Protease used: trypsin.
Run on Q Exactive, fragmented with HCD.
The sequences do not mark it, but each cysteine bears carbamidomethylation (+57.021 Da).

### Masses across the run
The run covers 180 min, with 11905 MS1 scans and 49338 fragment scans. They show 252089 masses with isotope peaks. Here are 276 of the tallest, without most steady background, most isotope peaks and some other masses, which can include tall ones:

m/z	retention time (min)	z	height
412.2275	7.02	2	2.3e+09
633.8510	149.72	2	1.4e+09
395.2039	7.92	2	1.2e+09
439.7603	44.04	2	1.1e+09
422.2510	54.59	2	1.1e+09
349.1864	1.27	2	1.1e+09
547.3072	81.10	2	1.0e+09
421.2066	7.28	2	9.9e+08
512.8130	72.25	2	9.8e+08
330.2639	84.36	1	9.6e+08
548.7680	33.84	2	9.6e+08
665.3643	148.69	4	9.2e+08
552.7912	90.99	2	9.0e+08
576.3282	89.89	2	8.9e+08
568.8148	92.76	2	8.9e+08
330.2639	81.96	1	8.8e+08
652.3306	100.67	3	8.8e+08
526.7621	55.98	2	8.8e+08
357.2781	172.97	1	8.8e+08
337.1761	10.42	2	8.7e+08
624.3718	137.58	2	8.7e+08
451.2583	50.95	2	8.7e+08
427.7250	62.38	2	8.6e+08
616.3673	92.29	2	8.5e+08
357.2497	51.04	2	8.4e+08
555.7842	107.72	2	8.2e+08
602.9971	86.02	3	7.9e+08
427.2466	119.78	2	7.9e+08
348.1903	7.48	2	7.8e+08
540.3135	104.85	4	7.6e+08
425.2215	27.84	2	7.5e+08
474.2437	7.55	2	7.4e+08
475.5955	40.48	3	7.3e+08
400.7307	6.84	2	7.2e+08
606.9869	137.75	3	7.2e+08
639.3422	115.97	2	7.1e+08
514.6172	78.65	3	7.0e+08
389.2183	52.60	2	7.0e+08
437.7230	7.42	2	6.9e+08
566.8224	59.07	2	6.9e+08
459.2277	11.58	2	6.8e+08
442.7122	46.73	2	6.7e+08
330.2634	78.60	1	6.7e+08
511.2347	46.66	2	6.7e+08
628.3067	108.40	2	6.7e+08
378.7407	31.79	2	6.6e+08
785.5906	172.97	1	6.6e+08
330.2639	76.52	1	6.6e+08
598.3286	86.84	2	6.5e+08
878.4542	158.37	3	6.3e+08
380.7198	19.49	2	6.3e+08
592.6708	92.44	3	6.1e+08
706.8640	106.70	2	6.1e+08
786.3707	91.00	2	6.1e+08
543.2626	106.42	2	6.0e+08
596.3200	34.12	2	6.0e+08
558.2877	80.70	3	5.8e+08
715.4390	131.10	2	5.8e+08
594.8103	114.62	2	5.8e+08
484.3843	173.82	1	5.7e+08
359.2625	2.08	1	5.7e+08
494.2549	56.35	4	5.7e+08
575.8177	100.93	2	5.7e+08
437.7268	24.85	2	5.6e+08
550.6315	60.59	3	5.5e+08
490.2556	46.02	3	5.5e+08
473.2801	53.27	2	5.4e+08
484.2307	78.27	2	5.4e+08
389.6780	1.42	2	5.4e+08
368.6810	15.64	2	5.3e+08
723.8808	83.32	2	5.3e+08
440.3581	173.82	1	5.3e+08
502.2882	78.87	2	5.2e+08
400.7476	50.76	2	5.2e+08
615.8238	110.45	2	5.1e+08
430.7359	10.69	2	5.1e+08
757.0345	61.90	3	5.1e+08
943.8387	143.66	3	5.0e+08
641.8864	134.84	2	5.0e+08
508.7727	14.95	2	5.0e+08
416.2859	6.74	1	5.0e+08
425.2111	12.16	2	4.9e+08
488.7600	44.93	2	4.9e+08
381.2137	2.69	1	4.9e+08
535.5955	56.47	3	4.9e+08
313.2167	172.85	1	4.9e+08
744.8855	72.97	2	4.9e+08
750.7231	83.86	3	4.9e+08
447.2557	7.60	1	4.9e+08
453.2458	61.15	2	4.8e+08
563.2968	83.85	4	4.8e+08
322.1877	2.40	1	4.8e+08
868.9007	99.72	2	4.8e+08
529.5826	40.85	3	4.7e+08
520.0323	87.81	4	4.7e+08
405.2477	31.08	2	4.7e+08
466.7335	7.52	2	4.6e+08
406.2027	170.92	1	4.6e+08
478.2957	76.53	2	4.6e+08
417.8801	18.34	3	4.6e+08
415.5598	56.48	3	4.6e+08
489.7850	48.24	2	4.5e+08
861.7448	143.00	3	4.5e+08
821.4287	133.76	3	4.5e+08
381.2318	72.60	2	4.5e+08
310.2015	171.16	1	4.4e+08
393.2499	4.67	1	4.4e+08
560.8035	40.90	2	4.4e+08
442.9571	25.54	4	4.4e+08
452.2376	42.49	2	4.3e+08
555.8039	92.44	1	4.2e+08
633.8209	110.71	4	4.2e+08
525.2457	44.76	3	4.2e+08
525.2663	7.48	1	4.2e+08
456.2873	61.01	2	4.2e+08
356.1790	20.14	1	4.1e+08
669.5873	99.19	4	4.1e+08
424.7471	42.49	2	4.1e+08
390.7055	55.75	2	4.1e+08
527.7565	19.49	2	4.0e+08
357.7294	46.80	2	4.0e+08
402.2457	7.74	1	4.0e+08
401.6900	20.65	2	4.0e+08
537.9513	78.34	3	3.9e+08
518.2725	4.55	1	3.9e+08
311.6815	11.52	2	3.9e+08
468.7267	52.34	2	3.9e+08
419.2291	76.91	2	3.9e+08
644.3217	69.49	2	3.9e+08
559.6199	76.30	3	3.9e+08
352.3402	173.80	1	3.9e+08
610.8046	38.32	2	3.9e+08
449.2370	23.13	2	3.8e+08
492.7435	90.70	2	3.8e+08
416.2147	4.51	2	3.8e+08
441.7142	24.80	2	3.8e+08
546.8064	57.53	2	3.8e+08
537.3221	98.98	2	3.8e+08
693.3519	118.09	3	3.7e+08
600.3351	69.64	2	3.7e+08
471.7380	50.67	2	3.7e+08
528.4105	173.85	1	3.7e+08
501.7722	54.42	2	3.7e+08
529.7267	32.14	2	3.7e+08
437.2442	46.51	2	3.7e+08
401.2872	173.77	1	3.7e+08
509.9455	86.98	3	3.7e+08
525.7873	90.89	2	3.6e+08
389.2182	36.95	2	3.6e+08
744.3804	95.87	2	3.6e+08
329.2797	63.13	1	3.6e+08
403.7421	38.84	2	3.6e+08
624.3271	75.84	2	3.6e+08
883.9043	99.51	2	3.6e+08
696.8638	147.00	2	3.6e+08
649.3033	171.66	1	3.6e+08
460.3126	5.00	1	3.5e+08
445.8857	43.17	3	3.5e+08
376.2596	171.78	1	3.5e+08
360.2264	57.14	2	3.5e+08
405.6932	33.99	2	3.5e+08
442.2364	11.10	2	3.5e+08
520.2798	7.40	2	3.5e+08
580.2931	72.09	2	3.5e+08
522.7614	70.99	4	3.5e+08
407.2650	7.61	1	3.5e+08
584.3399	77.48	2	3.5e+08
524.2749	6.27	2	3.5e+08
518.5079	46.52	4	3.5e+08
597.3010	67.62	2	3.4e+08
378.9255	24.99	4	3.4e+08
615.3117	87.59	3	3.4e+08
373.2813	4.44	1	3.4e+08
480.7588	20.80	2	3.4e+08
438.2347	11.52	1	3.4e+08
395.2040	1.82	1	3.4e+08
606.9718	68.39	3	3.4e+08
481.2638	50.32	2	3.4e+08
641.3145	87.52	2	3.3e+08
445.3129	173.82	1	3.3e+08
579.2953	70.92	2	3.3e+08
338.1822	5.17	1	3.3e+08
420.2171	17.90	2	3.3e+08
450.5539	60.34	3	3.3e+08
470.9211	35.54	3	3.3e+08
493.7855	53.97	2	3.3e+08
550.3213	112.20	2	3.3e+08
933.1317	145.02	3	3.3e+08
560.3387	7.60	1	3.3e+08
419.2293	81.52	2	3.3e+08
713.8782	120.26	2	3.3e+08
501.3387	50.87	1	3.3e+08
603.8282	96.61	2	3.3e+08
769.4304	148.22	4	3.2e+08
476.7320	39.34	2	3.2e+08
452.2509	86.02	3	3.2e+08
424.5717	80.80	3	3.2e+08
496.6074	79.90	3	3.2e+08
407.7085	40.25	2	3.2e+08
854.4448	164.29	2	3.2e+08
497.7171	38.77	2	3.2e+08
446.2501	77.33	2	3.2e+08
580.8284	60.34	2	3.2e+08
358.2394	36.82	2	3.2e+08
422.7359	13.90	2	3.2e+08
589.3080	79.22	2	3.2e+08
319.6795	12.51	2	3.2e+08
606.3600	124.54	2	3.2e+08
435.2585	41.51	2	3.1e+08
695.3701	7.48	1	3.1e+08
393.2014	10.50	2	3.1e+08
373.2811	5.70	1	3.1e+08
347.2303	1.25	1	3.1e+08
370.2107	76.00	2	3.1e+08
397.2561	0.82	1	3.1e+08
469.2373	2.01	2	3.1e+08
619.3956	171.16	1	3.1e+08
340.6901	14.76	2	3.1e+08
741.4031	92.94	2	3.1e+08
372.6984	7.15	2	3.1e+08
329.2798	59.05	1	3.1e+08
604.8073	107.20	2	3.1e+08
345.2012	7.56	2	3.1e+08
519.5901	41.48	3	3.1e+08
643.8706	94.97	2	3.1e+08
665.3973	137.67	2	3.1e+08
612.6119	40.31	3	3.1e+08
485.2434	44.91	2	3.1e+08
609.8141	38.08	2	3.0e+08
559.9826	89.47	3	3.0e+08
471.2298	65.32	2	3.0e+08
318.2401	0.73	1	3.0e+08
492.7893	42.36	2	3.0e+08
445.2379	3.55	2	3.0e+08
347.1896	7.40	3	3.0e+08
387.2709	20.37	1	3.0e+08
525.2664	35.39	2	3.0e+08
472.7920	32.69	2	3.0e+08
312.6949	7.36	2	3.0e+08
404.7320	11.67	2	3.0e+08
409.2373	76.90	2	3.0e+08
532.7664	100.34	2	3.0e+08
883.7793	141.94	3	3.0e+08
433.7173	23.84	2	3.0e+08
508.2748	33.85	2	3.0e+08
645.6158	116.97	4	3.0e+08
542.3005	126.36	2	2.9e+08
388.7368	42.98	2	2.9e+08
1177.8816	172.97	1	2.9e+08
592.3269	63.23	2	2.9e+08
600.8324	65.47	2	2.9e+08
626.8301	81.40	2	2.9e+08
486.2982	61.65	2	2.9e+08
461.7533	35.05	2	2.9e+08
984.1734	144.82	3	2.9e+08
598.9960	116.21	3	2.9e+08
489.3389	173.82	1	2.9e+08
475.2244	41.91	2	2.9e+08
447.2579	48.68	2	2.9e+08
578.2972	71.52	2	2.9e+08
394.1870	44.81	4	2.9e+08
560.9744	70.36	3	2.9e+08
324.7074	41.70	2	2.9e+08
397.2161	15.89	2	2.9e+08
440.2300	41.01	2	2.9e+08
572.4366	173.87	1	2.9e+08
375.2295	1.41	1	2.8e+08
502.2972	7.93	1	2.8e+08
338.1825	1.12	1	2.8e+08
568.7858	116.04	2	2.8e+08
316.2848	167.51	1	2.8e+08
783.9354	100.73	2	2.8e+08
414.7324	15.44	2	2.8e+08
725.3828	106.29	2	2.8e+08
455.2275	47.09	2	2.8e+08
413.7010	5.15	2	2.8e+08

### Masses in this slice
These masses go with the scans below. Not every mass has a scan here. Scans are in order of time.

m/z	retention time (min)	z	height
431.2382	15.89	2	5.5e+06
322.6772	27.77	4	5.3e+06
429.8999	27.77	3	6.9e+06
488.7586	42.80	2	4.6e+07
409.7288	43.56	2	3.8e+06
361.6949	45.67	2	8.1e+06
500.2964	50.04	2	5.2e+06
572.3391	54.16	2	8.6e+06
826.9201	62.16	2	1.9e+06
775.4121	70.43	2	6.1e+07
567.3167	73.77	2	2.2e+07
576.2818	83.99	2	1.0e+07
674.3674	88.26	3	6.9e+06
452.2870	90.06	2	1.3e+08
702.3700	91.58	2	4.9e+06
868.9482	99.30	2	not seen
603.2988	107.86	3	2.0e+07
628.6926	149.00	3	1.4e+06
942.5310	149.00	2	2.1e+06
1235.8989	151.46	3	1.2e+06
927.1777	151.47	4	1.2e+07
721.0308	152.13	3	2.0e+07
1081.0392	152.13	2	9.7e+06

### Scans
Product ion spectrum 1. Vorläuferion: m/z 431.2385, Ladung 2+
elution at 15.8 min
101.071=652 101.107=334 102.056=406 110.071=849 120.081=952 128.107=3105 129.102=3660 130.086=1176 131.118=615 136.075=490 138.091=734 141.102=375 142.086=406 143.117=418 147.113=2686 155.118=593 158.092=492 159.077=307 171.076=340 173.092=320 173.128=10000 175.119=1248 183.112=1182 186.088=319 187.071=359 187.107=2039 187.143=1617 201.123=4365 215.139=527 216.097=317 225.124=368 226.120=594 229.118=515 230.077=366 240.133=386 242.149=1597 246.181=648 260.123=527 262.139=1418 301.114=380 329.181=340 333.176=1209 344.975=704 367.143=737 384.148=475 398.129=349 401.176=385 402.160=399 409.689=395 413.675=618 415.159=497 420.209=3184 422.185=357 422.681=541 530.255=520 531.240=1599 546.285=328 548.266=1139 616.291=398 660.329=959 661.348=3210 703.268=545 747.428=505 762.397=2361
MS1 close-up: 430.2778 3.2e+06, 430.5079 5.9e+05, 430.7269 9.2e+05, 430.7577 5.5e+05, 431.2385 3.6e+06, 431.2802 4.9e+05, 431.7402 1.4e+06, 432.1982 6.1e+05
Fragment assignments: 147.113 y(1) +K | 262.139 y(2) +D | 333.176 y(3) +A | 420.209 y(4) +S | 548.266 y(5) +Q | 661.348 y(6) +L | 762.397 y(7) +T | 201.123 b(2) +VT | 129.102 y(1)-H2O | 130.086 y(1)-NH3 | 530.255 y(5)-H2O | 531.240 y(5)-NH3 | 183.112 b(2)-H2O | 173.128 a(2) | 159.077 internal SA | 187.071 internal AD | 187.143 internal TL-CO | 215.139 internal TL | 216.097 internal QS | 242.149 internal LQ | 329.181 internal LQS | 402.160 internal QSAD | 101.071 imm(Q) | 101.107 imm(K)
Peptide: VTLQSADK
Certainty: 99%
Alternative assignments: none found

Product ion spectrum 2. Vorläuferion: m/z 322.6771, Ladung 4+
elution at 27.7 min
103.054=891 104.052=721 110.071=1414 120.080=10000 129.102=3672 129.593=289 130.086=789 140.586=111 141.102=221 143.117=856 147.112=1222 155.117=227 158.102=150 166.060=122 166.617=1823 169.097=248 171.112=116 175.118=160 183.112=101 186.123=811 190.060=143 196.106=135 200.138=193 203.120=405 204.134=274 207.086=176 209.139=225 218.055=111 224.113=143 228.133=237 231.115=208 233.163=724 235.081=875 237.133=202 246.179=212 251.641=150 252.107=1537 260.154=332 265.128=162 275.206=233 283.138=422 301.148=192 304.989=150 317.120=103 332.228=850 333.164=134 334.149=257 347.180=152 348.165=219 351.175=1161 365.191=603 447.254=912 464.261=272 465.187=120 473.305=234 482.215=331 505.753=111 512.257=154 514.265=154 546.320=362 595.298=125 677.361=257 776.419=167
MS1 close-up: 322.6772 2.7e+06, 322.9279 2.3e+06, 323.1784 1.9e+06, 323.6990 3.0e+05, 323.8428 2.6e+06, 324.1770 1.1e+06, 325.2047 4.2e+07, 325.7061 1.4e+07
Fragment assignments: 147.112 y(1) +K | 275.206 y(2) +K | 332.228 y(3) +G | 166.617 y(3)++ | 447.254 y(4) +D | 546.320 y(5) +V | 677.361 y(6) +M | 514.265 y(9)++ +NHV | 512.257 b(4) | 129.102 y(1)-H2O | 130.086 y(1)-NH3 | 129.593 y(2)-NH3++ | 158.102 y(3)-NH3++ | 505.753 y(9)-NH3++ | 233.163 a(2) | 186.123 internal GK | 200.138 internal IN-CO | 203.120 internal VM-CO | 209.139 internal HV-CO | 224.113 internal NH-CO | 228.133 internal IN | 231.115 internal VM | 237.133 internal HV | 252.107 internal NH | 301.148 internal DGK | 351.175 internal NHV | 365.191 internal INH | 464.261 internal INHV | 482.215 internal NHVM | 104.052 imm(M) | 110.071 imm(H) | 120.080 imm(F)
Peptide: FINHVMVDGKK
Certainty: 99%
Alternative assignments: none found

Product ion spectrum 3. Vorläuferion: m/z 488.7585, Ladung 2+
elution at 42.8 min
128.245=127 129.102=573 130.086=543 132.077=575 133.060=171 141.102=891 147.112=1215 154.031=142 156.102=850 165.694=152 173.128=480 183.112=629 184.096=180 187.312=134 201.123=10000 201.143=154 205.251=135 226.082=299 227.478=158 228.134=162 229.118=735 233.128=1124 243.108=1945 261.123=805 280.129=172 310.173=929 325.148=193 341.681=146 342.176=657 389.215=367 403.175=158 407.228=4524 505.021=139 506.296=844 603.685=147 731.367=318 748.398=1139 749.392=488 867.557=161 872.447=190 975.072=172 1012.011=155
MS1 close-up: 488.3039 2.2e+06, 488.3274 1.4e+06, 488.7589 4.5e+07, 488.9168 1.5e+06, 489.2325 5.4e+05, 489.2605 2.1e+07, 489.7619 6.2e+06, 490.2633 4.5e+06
Fragment assignments: 147.112 y(1) +K | 310.173 y(2) +Y | 407.228 y(3) +P | 506.296 y(4) +V | 748.398 y(6) +NQ | 229.118 b(2) +DI | 129.102 y(1)-H2O | 130.086 y(1)-NH3 | 389.215 y(3)-H2O | 731.367 y(6)-NH3 | 325.148 b(3)-H2O | 201.123 a(2) | 228.134 internal IN | 233.128 internal PY-CO | 243.108 internal NQ | 261.123 internal PY | 342.176 internal NQV
Peptide: DINQVPYK
Certainty: 90%
Alternative assignments: none found

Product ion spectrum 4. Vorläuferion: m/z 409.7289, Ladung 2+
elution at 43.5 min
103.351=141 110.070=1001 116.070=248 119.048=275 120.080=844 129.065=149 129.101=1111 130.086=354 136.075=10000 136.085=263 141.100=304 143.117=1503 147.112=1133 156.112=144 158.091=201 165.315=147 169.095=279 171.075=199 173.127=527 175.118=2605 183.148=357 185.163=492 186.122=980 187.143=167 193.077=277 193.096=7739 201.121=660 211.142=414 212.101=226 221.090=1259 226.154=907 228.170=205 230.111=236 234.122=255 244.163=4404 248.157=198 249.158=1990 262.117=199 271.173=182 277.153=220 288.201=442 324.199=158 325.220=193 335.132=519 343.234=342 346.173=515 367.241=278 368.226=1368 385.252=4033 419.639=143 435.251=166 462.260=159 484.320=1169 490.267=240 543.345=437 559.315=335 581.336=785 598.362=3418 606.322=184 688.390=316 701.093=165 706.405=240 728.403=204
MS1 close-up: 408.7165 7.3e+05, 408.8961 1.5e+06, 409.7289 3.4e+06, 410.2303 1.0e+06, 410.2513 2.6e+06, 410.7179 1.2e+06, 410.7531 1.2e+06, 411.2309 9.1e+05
Fragment assignments: 175.118 y(1) +R | 288.201 y(2) +L | 385.252 y(3) +P | 484.320 y(4) +V | 598.362 y(5) +N | 221.090 b(2) +GY | 335.132 b(3) +N | 158.091 y(1)-NH3 | 271.173 y(2)-NH3 | 367.241 y(3)-H2O | 368.226 y(3)-NH3 | 581.336 y(5)-NH3 | 193.096 a(2) | 183.148 internal PL-CO | 211.142 internal PL | 136.075 imm(Y)
Peptide: GYNVPLR
Certainty: 98%
Alternative assignments: none found

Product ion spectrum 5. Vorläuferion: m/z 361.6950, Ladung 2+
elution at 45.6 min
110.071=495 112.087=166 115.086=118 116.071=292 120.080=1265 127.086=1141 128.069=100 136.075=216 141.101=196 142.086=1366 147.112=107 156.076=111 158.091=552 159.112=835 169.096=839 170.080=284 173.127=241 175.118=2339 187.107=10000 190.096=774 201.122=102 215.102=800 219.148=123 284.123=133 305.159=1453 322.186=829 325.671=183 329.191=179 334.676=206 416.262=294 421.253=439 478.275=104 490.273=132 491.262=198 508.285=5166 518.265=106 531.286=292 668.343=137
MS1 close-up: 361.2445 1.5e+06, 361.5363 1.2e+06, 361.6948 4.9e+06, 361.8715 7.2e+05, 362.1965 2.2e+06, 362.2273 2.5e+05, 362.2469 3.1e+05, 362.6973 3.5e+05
Fragment assignments: no assignments
Peptide: unidentified

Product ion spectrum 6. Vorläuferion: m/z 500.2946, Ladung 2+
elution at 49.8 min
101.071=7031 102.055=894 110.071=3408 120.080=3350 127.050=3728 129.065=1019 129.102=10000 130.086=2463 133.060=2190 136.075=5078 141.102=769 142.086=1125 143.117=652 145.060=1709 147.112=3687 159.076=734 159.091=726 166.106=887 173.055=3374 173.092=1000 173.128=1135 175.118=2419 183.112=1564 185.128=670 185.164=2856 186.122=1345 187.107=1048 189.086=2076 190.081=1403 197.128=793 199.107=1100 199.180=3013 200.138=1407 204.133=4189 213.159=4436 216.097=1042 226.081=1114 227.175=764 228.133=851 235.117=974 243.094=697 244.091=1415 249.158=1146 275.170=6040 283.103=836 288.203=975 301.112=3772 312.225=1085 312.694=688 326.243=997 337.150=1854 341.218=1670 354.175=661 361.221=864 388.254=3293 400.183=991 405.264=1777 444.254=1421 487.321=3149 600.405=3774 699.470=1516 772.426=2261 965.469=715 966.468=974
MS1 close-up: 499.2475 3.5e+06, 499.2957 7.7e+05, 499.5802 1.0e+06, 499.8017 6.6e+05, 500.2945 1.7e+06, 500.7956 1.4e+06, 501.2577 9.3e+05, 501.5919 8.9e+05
Fragment assignments: 147.112 y(1) +K | 204.133 y(2) +G | 275.170 y(3) +A | 388.254 y(4) +I | 487.321 y(5) +V | 600.405 y(6) +I | 699.470 y(7) +V | 173.055 b(2) +GD | 301.112 b(3) +Q | 400.183 b(4) +V | 129.102 y(1)-H2O | 130.086 y(1)-NH3 | 186.122 y(2)-H2O | 187.107 y(2)-NH3 | 283.103 b(3)-H2O | 145.060 a(2) | 312.225 internal VIV | 326.243 internal IVI | 341.218 internal QVI | 101.071 imm(Q)
Peptide: GDQVIVIAGK
Certainty: 99%
Alternative assignments: none found

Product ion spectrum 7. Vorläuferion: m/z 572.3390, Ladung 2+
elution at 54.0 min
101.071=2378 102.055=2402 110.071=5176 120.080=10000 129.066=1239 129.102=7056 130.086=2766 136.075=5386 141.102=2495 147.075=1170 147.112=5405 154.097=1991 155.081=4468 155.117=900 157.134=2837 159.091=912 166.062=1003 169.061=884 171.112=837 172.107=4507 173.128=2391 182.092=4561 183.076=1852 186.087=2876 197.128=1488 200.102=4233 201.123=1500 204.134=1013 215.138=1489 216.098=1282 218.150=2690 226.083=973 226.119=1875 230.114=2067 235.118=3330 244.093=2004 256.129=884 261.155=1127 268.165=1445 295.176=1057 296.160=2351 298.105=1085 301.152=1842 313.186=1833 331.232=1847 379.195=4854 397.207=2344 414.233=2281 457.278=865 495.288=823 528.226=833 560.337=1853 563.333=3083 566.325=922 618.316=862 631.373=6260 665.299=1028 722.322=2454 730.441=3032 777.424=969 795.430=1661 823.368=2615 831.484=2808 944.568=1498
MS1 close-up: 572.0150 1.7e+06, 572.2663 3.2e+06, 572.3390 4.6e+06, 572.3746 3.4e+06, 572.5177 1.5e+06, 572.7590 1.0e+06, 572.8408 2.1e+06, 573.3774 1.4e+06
Fragment assignments: 147.112 y(1) +K | 218.150 y(2) +A | 331.232 y(3) +I | 560.337 y(5) +TQ | 631.373 y(6) +A | 730.441 y(7) +V | 831.484 y(8) +T | 944.568 y(9) +L | 200.102 b(2) +QA | 313.186 b(3) +L | 414.233 b(4) +T | 129.102 y(1)-H2O | 130.086 y(1)-NH3 | 201.123 y(2)-NH3 | 182.092 b(2)-H2O | 183.076 b(2)-NH3 | 295.176 b(3)-H2O | 296.160 b(3)-NH3 | 397.207 b(4)-NH3 | 495.288 b(5)-H2O | 566.325 b(6)-H2O | 795.430 b(8)-H2O | 101.071 a(1) | 172.107 a(2) | 563.333 precursor-H2O++ | 171.112 internal VA | 197.128 internal LT-H2O | 215.138 internal LT | 230.114 internal TQ
Peptide: QALTVATQIAK
Certainty: 99%
Alternative assignments: none found

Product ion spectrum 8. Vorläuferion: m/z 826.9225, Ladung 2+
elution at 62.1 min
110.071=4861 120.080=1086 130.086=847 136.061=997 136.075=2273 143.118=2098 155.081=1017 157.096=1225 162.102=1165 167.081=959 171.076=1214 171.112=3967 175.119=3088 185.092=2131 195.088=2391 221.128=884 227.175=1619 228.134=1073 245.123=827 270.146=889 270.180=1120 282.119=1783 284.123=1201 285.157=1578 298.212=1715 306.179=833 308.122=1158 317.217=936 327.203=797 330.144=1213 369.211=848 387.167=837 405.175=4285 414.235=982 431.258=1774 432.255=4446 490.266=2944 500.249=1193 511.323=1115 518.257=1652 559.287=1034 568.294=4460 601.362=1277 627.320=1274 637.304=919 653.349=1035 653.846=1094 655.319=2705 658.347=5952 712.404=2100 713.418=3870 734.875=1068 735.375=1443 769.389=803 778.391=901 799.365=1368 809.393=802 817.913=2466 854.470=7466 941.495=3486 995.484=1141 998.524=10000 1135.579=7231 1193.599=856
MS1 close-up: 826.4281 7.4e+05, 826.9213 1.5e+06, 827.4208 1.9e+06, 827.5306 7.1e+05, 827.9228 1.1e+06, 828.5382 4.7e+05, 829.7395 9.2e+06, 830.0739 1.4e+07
Fragment assignments: 175.119 y(1) +R | 432.255 y(4) +GIS | 658.347 y(6) +PE | 854.470 y(8) +PV | 941.495 y(9) +S | 998.524 y(10) +G | 1135.579 y(11) +H | 568.294 y(11)++ | 653.349 y(13)++ +GI | 734.875 y(14)++ +Y | 778.391 y(15)++ +S | 185.092 b(2) +PS | 405.175 b(4) +YG | 518.257 b(5) +I | 655.319 b(6) +H | 799.365 b(8) +GS | 995.484 b(10) +PV | 245.123 y(2)-NH3 | 559.287 y(11)-H2O++ | 769.389 y(15)-H2O++ | 167.081 b(2)-H2O | 330.144 b(3)-H2O | 387.167 b(4)-H2O | 500.249 b(5)-H2O | 637.304 b(6)-H2O | 157.096 a(2) | 490.266 a(5) | 627.320 a(6) | 817.913 precursor-H2O++ | 143.118 internal GI-CO | 171.112 internal GI | 195.088 internal HG | 282.119 internal HGS | 284.123 internal PEG | 308.122 internal SYG | 110.071 imm(H) | 136.075 imm(Y) | 653.846 y(13)++ M+1 | 735.375 y(14)++ M+1
Peptide: PSYGIHGSPVPEGISR
Certainty: 99%
Alternative assignments: none found

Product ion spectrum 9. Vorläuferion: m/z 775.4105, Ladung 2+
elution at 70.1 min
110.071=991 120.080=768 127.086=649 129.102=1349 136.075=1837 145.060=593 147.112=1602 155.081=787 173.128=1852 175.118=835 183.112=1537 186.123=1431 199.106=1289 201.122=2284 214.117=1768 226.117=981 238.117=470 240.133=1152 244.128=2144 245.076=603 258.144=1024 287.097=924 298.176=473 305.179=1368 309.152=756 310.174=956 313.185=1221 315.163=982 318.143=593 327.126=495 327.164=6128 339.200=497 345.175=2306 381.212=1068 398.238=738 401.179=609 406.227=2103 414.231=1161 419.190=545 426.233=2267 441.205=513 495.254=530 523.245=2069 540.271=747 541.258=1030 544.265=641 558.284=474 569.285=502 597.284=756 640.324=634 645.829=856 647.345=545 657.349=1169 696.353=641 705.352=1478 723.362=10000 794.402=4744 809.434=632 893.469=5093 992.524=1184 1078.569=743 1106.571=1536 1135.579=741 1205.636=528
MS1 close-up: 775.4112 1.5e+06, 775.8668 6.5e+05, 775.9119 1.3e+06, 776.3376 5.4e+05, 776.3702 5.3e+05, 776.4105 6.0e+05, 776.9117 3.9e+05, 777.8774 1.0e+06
Fragment assignments: 147.112 y(1) +K | 305.179 y(3) +GT | 406.227 y(4) +T | 569.285 y(5) +Y | 723.362 y(7) +PG | 794.402 y(8) +A | 893.469 y(9) +V | 992.524 y(10) +V | 1106.571 y(11) +N | 1205.636 y(12) +V | 145.060 b(2) +SG | 244.128 b(3) +V | 345.175 b(4) +T | 558.284 b(6) +VN | 657.349 b(7) +V | 129.102 y(1)-H2O | 705.352 y(7)-H2O | 226.117 b(3)-H2O | 327.164 b(4)-H2O | 426.233 b(5)-H2O | 540.271 b(6)-H2O | 541.258 b(6)-NH3 | 640.324 b(7)-NH3 | 809.434 b(9)-H2O | 127.086 internal PG-CO | 155.081 internal PG | 173.128 internal VT-CO | 183.112 internal VT-H2O | 186.123 internal VN-CO | 201.122 internal VT | 214.117 internal VN | 240.133 internal GVT-H2O | 258.144 internal GVT | 313.185 internal VNV | 315.163 internal TVN | 318.143 internal PGY | 414.231 internal VTVN | 419.190 internal PGYT | 136.075 imm(Y)
Peptide: SGVTVNVVAPGYTGTK
Certainty: 99%
Alternative assignments: none found

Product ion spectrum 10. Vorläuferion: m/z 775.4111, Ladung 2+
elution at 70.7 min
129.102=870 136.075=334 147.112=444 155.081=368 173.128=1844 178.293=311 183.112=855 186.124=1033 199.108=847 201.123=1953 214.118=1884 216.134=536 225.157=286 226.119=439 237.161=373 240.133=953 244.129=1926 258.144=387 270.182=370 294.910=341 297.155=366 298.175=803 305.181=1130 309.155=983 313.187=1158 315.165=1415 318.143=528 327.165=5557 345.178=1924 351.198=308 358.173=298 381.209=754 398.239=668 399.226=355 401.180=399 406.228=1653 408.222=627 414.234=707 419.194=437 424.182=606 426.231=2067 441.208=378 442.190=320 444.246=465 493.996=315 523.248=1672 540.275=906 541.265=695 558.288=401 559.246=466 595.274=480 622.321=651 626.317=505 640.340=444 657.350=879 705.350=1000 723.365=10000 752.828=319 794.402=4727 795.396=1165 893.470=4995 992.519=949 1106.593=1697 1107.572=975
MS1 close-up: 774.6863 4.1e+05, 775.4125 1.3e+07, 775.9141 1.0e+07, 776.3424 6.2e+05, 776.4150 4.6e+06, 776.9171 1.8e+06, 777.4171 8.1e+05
Same precursor as scan 9. Shared peaks include that scan's b(6), b(7), y(1), y(3), y(4), y(7), y(8) and y(9).
Fragment assignments: 147.112 y(1) +K | 305.181 y(3) +GT | 406.228 y(4) +T | 626.317 y(6) +GY | 723.365 y(7) +P | 794.402 y(8) +A | 893.470 y(9) +V | 244.129 b(3) +SGV | 345.178 b(4) +T | 444.246 b(5) +V | 558.288 b(6) +N | 657.350 b(7) +V | 129.102 y(1)-H2O | 705.350 y(7)-H2O | 226.119 b(3)-H2O | 327.165 b(4)-H2O | 426.231 b(5)-H2O | 540.275 b(6)-H2O | 541.265 b(6)-NH3 | 216.134 a(3) | 155.081 internal PG | 173.128 internal VT-CO | 183.112 internal VT-H2O | 186.124 internal VN-CO | 201.123 internal VT | 214.118 internal VN | 240.133 internal GVT-H2O | 258.144 internal GVT | 270.182 internal VVA | 297.155 internal TVN-H2O | 313.187 internal VNV | 315.165 internal TVN | 318.143 internal PGY | 414.234 internal VTVN | 419.194 internal PGYT | 136.075 imm(Y)
Peptide: SGVTVNVVAPGYTGTK
Certainty: 99%
Alternative assignments: none found

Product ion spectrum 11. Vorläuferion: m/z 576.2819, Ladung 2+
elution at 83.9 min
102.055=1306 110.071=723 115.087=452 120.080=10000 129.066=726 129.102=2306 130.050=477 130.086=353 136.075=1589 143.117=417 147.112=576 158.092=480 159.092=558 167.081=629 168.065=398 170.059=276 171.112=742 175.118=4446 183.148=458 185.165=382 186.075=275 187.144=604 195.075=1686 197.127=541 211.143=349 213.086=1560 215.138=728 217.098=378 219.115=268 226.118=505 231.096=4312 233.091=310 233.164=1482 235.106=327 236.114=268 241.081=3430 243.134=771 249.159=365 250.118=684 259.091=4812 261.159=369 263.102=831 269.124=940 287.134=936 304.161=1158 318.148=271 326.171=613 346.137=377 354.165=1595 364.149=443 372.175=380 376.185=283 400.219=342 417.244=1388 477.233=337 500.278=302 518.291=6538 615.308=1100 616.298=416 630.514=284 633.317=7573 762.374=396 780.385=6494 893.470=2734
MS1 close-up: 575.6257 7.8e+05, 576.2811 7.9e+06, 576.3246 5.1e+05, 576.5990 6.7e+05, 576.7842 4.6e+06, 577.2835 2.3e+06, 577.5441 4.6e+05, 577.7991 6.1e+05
Fragment assignments: 175.118 y(1) +R | 304.161 y(2) +E | 417.244 y(3) +I | 518.291 y(4) +T | 633.317 y(5) +D | 780.385 y(6) +F | 893.470 y(7) +L | 259.091 b(2) +EE | 372.175 b(3) +L | 158.092 y(1)-NH3 | 287.134 y(2)-NH3 | 400.219 y(3)-NH3 | 500.278 y(4)-H2O | 615.308 y(5)-H2O | 762.374 y(6)-H2O | 241.081 b(2)-H2O | 354.165 b(3)-H2O | 102.055 a(1) | 231.096 a(2) | 187.144 internal TI-CO | 197.127 internal TI-H2O | 215.138 internal TI | 233.164 internal LF-CO | 235.106 internal FD-CO | 243.134 internal EL | 261.159 internal LF | 263.102 internal FD | 346.137 internal FDT-H2O | 364.149 internal FDT | 376.185 internal LFD | 477.233 internal LFDT | 120.080 imm(F)
Peptide: EELFDTIER
Certainty: 99%
Alternative assignments: none found

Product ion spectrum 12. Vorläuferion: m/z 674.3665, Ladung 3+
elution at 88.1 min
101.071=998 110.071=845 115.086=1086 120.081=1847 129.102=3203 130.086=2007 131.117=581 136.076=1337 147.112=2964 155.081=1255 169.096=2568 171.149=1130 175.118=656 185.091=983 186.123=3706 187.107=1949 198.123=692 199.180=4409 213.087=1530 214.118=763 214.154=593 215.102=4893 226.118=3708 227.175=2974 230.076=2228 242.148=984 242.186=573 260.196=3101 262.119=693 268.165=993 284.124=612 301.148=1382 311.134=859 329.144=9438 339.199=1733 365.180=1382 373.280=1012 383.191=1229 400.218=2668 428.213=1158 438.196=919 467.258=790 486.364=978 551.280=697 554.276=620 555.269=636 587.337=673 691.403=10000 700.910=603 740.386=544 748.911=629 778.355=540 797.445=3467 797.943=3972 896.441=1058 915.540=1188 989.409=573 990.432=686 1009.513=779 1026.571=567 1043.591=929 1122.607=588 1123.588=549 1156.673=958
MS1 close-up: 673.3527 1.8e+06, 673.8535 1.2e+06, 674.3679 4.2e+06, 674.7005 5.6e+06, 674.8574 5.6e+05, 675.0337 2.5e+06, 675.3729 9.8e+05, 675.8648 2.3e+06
Fragment assignments: 147.112 y(1) +K | 260.196 y(2) +L | 373.280 y(3) +I | 486.364 y(4) +I | 915.540 y(8) | 691.403 y(12)++ | 748.911 y(13)++ +D | 797.445 y(14)++ +P | 215.102 b(2) +VD | 329.144 b(3) +N | 428.213 b(4) +V | 129.102 y(1)-H2O | 130.086 y(1)-NH3 | 242.186 y(2)-H2O | 1026.571 y(9)-NH3 | 311.134 b(3)-H2O | 187.107 a(2) | 301.148 a(3) | 400.218 a(4) | 185.091 internal PD-CO | 186.123 internal NV-CO | 198.123 internal PQ-CO | 199.180 internal II-CO | 213.087 internal PD | 214.118 internal NV | 214.154 internal QL-CO | 226.118 internal PQ | 227.175 internal II | 230.076 internal DN | 242.148 internal QL | 339.199 internal PQL | 438.196 internal PDPQ | 467.258 internal PQLQ | 551.280 internal PDPQL | 101.071 imm(Q) | 797.943 y(14)++ M+1
Peptide: VDNVPDPQLQAKDDIILK
Certainty: 99%
Alternative assignments: none found

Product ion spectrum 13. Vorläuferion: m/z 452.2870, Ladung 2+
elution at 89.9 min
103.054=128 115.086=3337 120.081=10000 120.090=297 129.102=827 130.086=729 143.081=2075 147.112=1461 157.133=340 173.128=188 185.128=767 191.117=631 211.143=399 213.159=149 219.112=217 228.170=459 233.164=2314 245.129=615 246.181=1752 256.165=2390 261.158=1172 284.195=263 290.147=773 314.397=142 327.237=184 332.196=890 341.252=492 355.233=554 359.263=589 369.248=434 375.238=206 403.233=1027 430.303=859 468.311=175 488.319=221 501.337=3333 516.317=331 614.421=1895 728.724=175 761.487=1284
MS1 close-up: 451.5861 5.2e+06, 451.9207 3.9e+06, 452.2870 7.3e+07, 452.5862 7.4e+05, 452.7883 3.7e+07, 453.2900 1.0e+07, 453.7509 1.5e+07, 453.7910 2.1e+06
Fragment assignments: 147.112 y(1) +K | 246.181 y(2) +V | 359.263 y(3) +I | 430.303 y(4) +A | 501.337 y(5) +A | 614.421 y(6) +L | 761.487 y(7) +F | 143.081 b(2) +AA | 290.147 b(3) +F | 403.233 b(4) +L | 129.102 y(1)-H2O | 130.086 y(1)-NH3 | 228.170 y(2)-H2O | 341.252 y(3)-H2O | 115.086 a(2) | 375.238 a(4) | 157.133 internal LA-CO | 185.128 internal LA | 191.117 internal AF-CO | 213.159 internal IV | 219.112 internal AF | 233.164 internal FL-CO | 256.165 internal LAA | 261.158 internal FL | 284.195 internal AIV | 332.196 internal AFL | 355.233 internal AAIV | 369.248 internal LAAI | 120.081 imm(F)
Peptide: AAFLAAIVK
Certainty: 99%
Alternative assignments: none found

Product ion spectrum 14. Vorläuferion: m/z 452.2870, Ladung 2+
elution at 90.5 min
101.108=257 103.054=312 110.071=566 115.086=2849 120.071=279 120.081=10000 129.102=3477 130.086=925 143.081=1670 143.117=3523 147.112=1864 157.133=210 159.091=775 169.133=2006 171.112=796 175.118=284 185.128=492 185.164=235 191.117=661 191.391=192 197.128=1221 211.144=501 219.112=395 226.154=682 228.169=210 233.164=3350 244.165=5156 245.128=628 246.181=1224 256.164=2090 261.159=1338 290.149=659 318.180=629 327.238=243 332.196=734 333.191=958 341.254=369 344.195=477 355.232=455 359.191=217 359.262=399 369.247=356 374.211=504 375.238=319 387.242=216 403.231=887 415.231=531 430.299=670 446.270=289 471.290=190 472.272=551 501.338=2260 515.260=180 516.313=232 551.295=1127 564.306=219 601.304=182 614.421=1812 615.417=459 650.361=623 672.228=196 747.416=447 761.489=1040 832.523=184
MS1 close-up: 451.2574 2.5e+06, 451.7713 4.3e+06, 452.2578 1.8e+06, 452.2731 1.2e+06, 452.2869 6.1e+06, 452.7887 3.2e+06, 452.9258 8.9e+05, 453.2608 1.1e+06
Same precursor as scan 13. Shared peaks include that scan's b(4), y(1), y(2), y(3), y(4), y(5), y(6) and y(7).
Fragment assignments: 147.112 y(1) +K | 246.181 y(2) +V | 359.262 y(3) +I | 430.299 y(4) +A | 501.338 y(5) +A | 614.421 y(6) +L | 761.489 y(7) +F | 832.523 y(8) +A | 143.081 b(2) +AA | 290.149 b(3) +F | 403.231 b(4) +L | 129.102 y(1)-H2O | 130.086 y(1)-NH3 | 228.169 y(2)-H2O | 341.254 y(3)-H2O | 115.086 a(2) | 375.238 a(4) | 256.164 internal LAA | 332.196 internal AFL | 355.232 internal AAIV | 369.247 internal LAAI | 101.108 imm(K) | 120.081 imm(F)
Peptide: AAFLAAIVK
Certainty: 99%
Alternative assignments: none found

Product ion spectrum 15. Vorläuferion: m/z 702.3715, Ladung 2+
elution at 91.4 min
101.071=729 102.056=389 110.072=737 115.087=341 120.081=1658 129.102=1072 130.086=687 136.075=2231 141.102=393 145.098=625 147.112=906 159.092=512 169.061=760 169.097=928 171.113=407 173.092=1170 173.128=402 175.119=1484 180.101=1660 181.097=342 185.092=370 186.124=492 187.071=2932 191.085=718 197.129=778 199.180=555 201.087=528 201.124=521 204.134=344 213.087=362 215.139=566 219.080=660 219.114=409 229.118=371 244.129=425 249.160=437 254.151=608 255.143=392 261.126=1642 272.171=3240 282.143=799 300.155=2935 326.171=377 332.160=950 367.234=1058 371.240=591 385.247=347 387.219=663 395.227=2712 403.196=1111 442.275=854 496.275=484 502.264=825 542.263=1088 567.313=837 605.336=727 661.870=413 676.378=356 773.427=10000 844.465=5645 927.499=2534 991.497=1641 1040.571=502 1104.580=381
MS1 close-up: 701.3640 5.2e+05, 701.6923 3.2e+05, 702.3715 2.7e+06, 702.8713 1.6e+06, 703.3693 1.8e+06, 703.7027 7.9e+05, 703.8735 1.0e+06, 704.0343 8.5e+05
Fragment assignments: 175.119 y(1) +R | 272.171 y(2) +P | 371.240 y(3) +V | 442.275 y(4) +A | 605.336 y(5) +Y | 676.378 y(6) +A | 773.427 y(7) +P | 387.219 y(7)++ | 844.465 y(8) +A | 991.497 y(9) +M[Oxidation] | 1104.580 y(10) +L | 187.071 b(2) +EG | 300.155 b(3) +L | 255.143 y(2)-NH3 | 927.499 y(9)-CH4SO | 169.061 b(2)-H2O | 282.143 b(3)-H2O | 395.227 b(4)-H2O | 496.275 b(5)-CH4SO | 542.263 b(5)-H2O | 567.313 b(6)-CH4SO | 102.056 a(1) | 141.102 internal AP-CO | 169.097 internal AP | 171.113 internal GL | 191.085 internal M[Oxidation]A-CO | 197.129 internal VP | 219.080 internal M[Oxidation]A | 261.126 internal LM[Oxidation] | 332.160 internal LM[Oxidation]A | 403.196 internal APAY | 502.264 internal PAYAV | 136.075 imm(Y)
Peptide: EGLLM[Oxidation]APAYAVPR
Certainty: 99%
Alternative assignments: none found

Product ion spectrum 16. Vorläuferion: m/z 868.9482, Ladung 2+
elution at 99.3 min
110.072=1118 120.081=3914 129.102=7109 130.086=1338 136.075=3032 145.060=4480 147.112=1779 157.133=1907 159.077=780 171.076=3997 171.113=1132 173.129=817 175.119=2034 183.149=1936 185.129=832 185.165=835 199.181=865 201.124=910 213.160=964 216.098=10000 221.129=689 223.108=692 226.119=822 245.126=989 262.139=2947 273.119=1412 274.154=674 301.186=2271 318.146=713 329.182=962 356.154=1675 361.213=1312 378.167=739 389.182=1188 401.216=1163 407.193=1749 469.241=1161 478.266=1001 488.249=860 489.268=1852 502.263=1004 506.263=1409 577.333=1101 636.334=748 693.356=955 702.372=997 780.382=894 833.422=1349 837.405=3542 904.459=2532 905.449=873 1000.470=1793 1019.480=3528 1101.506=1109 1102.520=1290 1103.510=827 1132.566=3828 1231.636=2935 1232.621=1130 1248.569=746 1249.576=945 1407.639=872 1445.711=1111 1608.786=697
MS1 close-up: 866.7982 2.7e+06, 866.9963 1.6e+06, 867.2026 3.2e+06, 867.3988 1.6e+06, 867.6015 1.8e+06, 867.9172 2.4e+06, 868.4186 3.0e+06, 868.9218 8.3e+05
Fragment assignments: 175.119 y(1) +R | 401.216 y(3) +PE | 502.263 y(4) +T | 702.372 y(6) +SI | 833.422 y(7) +M | 904.459 y(8) +A | 1019.480 y(9) +D | 1132.566 y(10) +I | 1231.636 y(11) +V | 1445.711 y(13) +DV | 1608.786 y(14) +Y | 407.193 b(3) +KYD | 506.263 b(4) +V | 274.154 b(2)-H2O | 389.182 b(3)-H2O | 488.249 b(4)-H2O | 478.266 a(4) | 378.167 internal YDV | 136.075 imm(Y)
Peptide: KYDVVIDAMSITPER
Certainty: 99%
Alternative assignments: none found

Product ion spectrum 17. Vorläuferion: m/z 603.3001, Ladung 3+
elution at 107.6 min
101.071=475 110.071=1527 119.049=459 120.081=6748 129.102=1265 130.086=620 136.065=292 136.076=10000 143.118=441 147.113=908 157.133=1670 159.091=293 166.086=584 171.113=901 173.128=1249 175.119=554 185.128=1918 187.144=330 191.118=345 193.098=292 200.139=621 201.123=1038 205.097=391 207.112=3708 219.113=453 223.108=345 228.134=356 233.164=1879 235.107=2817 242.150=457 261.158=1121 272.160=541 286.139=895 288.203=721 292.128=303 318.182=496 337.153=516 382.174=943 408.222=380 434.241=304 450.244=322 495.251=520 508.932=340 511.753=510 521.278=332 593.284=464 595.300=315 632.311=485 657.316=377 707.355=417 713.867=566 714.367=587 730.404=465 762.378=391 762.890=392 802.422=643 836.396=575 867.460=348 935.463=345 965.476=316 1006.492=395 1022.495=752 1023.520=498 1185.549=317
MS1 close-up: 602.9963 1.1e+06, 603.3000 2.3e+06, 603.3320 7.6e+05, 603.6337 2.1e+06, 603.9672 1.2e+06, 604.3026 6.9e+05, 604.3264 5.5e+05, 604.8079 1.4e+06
Fragment assignments: 147.113 y(1) +K | 261.158 y(2) +N | 408.222 y(3) +F | 632.311 y(5) +HS | 802.422 y(7) +GL | 965.476 y(8) +Y | 1022.495 y(9) +G | 511.753 y(9)++ | 1185.549 y(10) +Y | 593.284 y(10)++ | 713.867 y(13)++ +LGA | 235.107 b(2) +YA | 382.174 b(3) +F | 495.251 b(4) +L | 657.316 b(12)++ | 129.102 y(1)-H2O | 130.086 y(1)-NH3 | 207.112 a(2) | 143.118 internal LG-CO | 171.113 internal LG | 191.118 internal AF-CO | 219.113 internal AF | 242.150 internal LGA | 292.128 internal GAY | 318.182 internal FLG | 110.071 imm(H) | 120.081 imm(F) | 136.076 imm(Y) | 714.367 y(13)++ M+1
Peptide: YAFLGAYGYGLHSFNK
Certainty: 99%
Alternative assignments: none found

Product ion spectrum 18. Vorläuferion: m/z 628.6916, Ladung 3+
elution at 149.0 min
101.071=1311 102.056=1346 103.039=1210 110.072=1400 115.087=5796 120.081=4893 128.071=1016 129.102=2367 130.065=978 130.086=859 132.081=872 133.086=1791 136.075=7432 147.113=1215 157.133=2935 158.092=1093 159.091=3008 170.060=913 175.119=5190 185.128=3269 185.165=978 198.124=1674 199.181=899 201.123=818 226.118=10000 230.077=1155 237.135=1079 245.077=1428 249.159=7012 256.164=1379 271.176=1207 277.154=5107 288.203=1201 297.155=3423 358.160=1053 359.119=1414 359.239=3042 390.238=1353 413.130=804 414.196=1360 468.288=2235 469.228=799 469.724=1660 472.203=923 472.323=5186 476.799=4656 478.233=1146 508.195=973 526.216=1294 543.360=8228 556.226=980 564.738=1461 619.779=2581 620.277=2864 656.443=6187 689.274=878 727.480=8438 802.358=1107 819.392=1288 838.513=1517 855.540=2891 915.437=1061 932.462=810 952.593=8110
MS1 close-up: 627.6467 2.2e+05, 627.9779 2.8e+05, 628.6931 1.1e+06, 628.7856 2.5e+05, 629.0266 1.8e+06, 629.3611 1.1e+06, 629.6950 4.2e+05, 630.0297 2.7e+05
Fragment assignments: 175.119 y(1) +R | 288.203 y(2) +I | 359.239 y(3) +A | 472.323 y(4) +L | 543.360 y(5) +A | 656.443 y(6) +L | 727.480 y(7) +A | 855.540 y(8) +Q | 952.593 y(9) +P | 476.799 y(9)++ | 277.154 b(2) +IY | 390.238 b(3) +L | 819.392 b(7) | 932.462 b(8) +L | 158.092 y(1)-NH3 | 271.176 y(2)-NH3 | 838.513 y(8)-NH3 | 468.288 y(9)-NH3++ | 802.358 b(7)-NH3 | 915.437 b(8)-NH3 | 249.159 a(2) | 157.133 internal LA-CO | 185.128 internal LA | 198.124 internal PQ-CO | 226.118 internal PQ | 230.077 internal N[Deamidated]N | 256.164 internal ALA | 297.155 internal PQA | 359.119 internal N[Deamidated]NE | 414.196 internal LAN[Deamidated]N | 472.203 internal N[Deamidated]NEL | 101.071 imm(Q) | 102.056 imm(E) | 136.075 imm(Y)
Peptide: IYLAN[Deamidated]NELPQALALAIR
Certainty: 65%
Alternative assignments: IYLANN[Deamidated]ELPQALALAIR, probability 35%

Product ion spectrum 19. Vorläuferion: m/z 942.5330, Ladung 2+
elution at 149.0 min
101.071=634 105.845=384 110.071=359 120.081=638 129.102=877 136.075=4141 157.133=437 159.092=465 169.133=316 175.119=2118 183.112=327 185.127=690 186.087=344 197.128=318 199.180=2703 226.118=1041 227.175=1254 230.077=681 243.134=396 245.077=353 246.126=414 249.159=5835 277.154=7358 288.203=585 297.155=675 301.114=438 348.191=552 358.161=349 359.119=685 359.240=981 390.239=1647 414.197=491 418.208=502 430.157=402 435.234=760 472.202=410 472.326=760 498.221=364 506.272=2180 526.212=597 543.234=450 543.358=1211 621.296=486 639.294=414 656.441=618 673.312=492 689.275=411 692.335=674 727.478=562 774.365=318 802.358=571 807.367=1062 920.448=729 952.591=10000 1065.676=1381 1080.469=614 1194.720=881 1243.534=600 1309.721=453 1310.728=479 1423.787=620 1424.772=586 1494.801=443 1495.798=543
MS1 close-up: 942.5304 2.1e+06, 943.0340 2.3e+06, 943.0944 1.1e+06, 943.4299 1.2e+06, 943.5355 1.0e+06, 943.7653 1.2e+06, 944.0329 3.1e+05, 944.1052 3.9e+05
Fragment assignments: 175.119 y(1) +R | 288.203 y(2) +I | 359.240 y(3) +A | 472.326 y(4) +L | 543.358 y(5) +A | 656.441 y(6) +L | 727.478 y(7) +A | 952.591 y(9) +PQ | 1065.676 y(10) +L | 1194.720 y(11) +E | 1423.787 y(13) +N[Deamidated]N | 277.154 b(2) +IY | 390.239 b(3) +L | 673.312 b(6)-NH3 | 802.358 b(7)-NH3 | 249.159 a(2) | 157.133 internal LA-CO | 185.127 internal LA | 226.118 internal PQ | 230.077 internal N[Deamidated]N | 243.134 internal EL | 297.155 internal PQA | 301.114 internal AN[Deamidated]N | 348.191 internal YLA | 359.119 internal N[Deamidated]NE | 414.197 internal LAN[Deamidated]N | 430.157 internal AN[Deamidated]NE | 472.202 internal N[Deamidated]NEL | 101.071 imm(Q) | 136.075 imm(Y)
Peptide: IYLAN[Deamidated]NELPQALALAIR
Certainty: 70%
Alternative assignments: IYLANN[Deamidated]ELPQALALAIR, probability 25%

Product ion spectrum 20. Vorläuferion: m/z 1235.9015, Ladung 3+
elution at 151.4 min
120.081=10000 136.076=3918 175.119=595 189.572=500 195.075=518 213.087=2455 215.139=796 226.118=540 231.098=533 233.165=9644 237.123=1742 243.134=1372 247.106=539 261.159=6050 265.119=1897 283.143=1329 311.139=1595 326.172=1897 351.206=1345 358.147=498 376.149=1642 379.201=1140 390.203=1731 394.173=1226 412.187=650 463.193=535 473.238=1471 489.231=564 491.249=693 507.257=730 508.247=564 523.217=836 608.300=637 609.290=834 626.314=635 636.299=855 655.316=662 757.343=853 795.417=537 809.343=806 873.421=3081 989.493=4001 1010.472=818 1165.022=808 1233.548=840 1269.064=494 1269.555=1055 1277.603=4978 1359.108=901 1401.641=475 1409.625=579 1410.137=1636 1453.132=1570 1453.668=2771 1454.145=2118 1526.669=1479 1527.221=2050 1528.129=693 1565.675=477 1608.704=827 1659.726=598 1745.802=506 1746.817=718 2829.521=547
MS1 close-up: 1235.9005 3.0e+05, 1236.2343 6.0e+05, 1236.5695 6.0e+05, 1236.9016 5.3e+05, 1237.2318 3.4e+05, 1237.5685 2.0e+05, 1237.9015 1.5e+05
Fragment assignments: 175.119 y(1) +R | 795.417 y(6) | 989.493 y(8) +GH | 1233.548 y(10) +ED | 1745.802 y(15) | 873.421 y(15)++ | 1165.022 y(20)++ | 1277.603 y(23)++ +PGA | 1409.625 y(25)++ +TY | 1526.669 y(27)++ +FS | 261.159 b(2) +FL | 390.203 b(3) +E | 491.249 b(4) +T | 1359.108 b(24)++ | 1269.064 y(23)-NH3++ | 473.238 b(4)-H2O | 636.299 b(5)-H2O | 233.165 a(2) | 213.087 internal ET-H2O | 215.139 internal IT | 226.118 internal PGA | 231.098 internal ET | 237.123 internal TY-CO | 243.134 internal LE | 247.106 internal TY-H2O | 265.119 internal TY | 283.143 internal YF-CO | 311.139 internal YF | 394.173 internal TYF-H2O | 412.187 internal TYF | 120.081 imm(F) | 136.076 imm(Y) | 1269.555 y(23)-NH3++ M+1 | 1410.137 y(25)++ M+1 | 1746.817 y(15) M+1
Peptide: FLETYFSTYPGAYFTGDGALRDEDGHYWITGR
Certainty: 90%
Alternative assignments: none found

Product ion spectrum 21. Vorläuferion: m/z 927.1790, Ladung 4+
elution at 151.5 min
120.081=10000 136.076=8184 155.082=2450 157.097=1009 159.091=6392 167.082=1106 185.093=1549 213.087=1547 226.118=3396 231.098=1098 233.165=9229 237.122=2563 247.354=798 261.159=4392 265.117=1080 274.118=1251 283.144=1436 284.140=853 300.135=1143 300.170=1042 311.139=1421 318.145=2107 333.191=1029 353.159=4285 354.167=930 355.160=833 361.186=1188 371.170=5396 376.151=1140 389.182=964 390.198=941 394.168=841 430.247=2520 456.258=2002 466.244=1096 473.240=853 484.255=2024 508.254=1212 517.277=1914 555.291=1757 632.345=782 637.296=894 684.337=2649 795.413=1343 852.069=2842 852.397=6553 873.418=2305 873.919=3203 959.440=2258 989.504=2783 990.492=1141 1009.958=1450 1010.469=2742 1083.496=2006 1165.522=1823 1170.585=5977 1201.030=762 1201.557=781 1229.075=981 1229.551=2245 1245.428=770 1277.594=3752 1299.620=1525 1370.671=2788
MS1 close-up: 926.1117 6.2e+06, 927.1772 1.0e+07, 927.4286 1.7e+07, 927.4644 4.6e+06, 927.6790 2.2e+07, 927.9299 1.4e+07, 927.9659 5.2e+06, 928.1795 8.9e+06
The same neutral mass as scan 20, in a different charge state and at about the same time. The peaks in common include that scan's b(2), b(3), y(6), y(8), y(15)++ and y(23)++.
Fragment assignments: 333.191 y(3) +TGR | 632.345 y(5) +WI | 795.413 y(6) +Y | 989.504 y(8) +GH | 873.418 y(15)++ | 959.440 y(17)++ +GD | 1009.958 y(18)++ +T | 1083.496 y(19)++ +F | 1229.075 y(22)++ +GAY | 1277.594 y(23)++ +P | 852.069 y(23)+++ | 261.159 b(2) +FL | 390.198 b(3) +E | 473.240 b(4)-H2O | 233.165 a(2) | 155.082 internal PG | 213.087 internal ET-H2O | 226.118 internal PGA | 231.098 internal ET | 237.122 internal TY-CO | 265.117 internal TY | 283.144 internal YF-CO | 300.170 internal WI | 311.139 internal YF | 318.145 internal YPG | 389.182 internal YPGA | 456.258 internal ALRD | 637.296 internal PGAYFT | 120.081 imm(F) | 136.076 imm(Y) | 159.091 imm(W) | 852.397 y(23)+++ M+1 | 873.919 y(15)++ M+1 | 1010.469 y(18)++ M+1
Peptide: FLETYFSTYPGAYFTGDGALRDEDGHYWITGR
Certainty: 90%
Alternative assignments: none found

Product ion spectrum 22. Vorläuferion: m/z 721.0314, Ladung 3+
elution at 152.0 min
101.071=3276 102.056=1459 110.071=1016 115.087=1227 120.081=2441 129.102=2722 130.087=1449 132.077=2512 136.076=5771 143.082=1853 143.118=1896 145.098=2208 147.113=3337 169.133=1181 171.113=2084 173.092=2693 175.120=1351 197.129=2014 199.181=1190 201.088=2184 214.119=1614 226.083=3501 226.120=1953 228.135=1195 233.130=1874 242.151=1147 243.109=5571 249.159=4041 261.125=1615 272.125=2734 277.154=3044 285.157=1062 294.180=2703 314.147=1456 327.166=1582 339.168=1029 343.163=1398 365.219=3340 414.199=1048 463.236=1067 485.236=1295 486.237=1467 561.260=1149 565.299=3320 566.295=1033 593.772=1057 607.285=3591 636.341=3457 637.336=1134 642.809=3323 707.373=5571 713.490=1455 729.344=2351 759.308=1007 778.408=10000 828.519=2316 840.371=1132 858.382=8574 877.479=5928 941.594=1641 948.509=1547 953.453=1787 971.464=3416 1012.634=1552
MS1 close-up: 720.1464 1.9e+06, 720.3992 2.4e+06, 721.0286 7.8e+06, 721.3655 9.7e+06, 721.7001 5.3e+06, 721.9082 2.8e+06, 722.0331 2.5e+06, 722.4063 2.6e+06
Fragment assignments: 147.113 y(1) +K | 294.180 y(2) +F | 365.219 y(3) +A | 565.299 y(5) +AE | 636.341 y(6) +A | 707.373 y(7) +A | 778.408 y(8) +A | 877.479 y(9) +V | 948.509 y(10) +A | 197.129 b(2) +VP | 729.344 b(7) | 858.382 b(8) +E | 971.464 b(9) +I | 129.102 y(1)-H2O | 130.087 y(1)-NH3 | 277.154 y(2)-NH3 | 840.371 b(8)-H2O | 953.453 b(9)-H2O | 169.133 a(2) | 115.087 internal AA-CO | 143.082 internal AA | 143.118 internal AV-CO | 171.113 internal AV | 173.092 internal AE-CO | 201.088 internal AE | 214.119 internal AAA | 226.120 internal PQ | 228.135 internal IN | 242.151 internal AVA | 243.109 internal NQ | 272.125 internal AAE | 285.157 internal AAAA | 314.147 internal NQA | 327.166 internal PQT | 343.163 internal AAAE | 485.236 internal EINQ | 101.071 imm(Q) | 102.056 imm(E) | 120.081 imm(F)
Peptide: VPQTTSDEINQAVAAAAEAFK
Certainty: 98%
Alternative assignments: none found

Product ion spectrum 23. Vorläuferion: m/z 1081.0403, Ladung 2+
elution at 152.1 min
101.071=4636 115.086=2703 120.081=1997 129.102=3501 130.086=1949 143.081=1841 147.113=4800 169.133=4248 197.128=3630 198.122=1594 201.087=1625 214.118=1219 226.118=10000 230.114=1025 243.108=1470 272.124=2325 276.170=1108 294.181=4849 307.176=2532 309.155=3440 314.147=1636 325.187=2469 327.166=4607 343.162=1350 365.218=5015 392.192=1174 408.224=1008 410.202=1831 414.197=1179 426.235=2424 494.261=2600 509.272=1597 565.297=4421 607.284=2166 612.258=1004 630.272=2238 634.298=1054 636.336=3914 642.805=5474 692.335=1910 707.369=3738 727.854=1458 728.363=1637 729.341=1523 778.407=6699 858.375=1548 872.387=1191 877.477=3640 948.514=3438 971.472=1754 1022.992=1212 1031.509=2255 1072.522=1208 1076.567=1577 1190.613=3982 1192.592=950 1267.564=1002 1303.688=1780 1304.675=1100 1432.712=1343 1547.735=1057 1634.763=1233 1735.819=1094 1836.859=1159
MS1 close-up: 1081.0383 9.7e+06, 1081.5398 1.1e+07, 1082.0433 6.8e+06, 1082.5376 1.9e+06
Same neutral mass as scan 22, at another charge and at about the same time. Shared peaks include that scan's y(2), y(3), y(5), y(6), y(7), y(8), y(9) and y(10).
Fragment assignments: 147.113 y(1) +K | 294.181 y(2) +F | 365.218 y(3) +A | 494.261 y(4) +E | 565.297 y(5) +A | 636.336 y(6) +A | 707.369 y(7) +A | 778.407 y(8) +A | 877.477 y(9) +V | 948.514 y(10) +A | 1076.567 y(11) +Q | 1190.613 y(12) +N | 1303.688 y(13) +I | 1031.509 y(20)++ | 197.128 b(2) +VP | 325.187 b(3) +Q | 426.235 b(4) +T | 729.341 b(7) +TSD | 858.375 b(8) +E | 971.472 b(9) +I | 129.102 y(1)-H2O | 130.086 y(1)-NH3 | 276.170 y(2)-H2O | 1022.992 y(20)-NH3++ | 307.176 b(3)-H2O | 408.224 b(4)-H2O | 509.272 b(5)-H2O | 169.133 a(2) | 1072.522 precursor-NH3++ | 115.086 internal AA-CO | 143.081 internal AA | 198.122 internal PQ-CO | 201.087 internal AE | 214.118 internal AAA | 226.118 internal PQ | 230.114 internal QT | 243.108 internal NQ | 272.124 internal AAE | 309.155 internal PQT-H2O | 314.147 internal NQA | 327.166 internal PQT | 343.162 internal AAAE | 630.272 internal PQTTSD | 101.071 imm(Q) | 120.081 imm(F)
Peptide: VPQTTSDEINQAVAAAAEAFK
Certainty: 99%
Alternative assignments: none found

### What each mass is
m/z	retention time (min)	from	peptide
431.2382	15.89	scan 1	VTLQSADK
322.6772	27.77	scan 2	FINHVMVDGKK
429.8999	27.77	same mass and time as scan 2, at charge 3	FINHVMVDGKK
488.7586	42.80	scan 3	DINQVPYK
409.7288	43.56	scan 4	GYNVPLR
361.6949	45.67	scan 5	unlabelled
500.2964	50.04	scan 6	GDQVIVIAGK
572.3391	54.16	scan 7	QALTVATQIAK
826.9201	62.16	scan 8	PSYGIHGSPVPEGISR
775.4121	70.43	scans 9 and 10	SGVTVNVVAPGYTGTK
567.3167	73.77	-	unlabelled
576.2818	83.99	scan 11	EELFDTIER
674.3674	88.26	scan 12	VDNVPDPQLQAKDDIILK
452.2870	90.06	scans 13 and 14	AAFLAAIVK
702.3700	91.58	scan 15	EGLLM[Oxidation]APAYAVPR
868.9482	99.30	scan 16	KYDVVIDAMSITPER
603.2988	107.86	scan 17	YAFLGAYGYGLHSFNK
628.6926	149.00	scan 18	IYLAN[Deamidated]NELPQALALAIR (site uncertain)
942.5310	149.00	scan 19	IYLAN[Deamidated]NELPQALALAIR (site uncertain)
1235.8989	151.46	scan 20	FLETYFSTYPGAYFTGDGALRDEDGHYWITGR
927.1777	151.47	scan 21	FLETYFSTYPGAYFTGDGALRDEDGHYWITGR
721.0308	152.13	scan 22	VPQTTSDEINQAVAAAAEAFK
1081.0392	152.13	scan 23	VPQTTSDEINQAVAAAAEAFK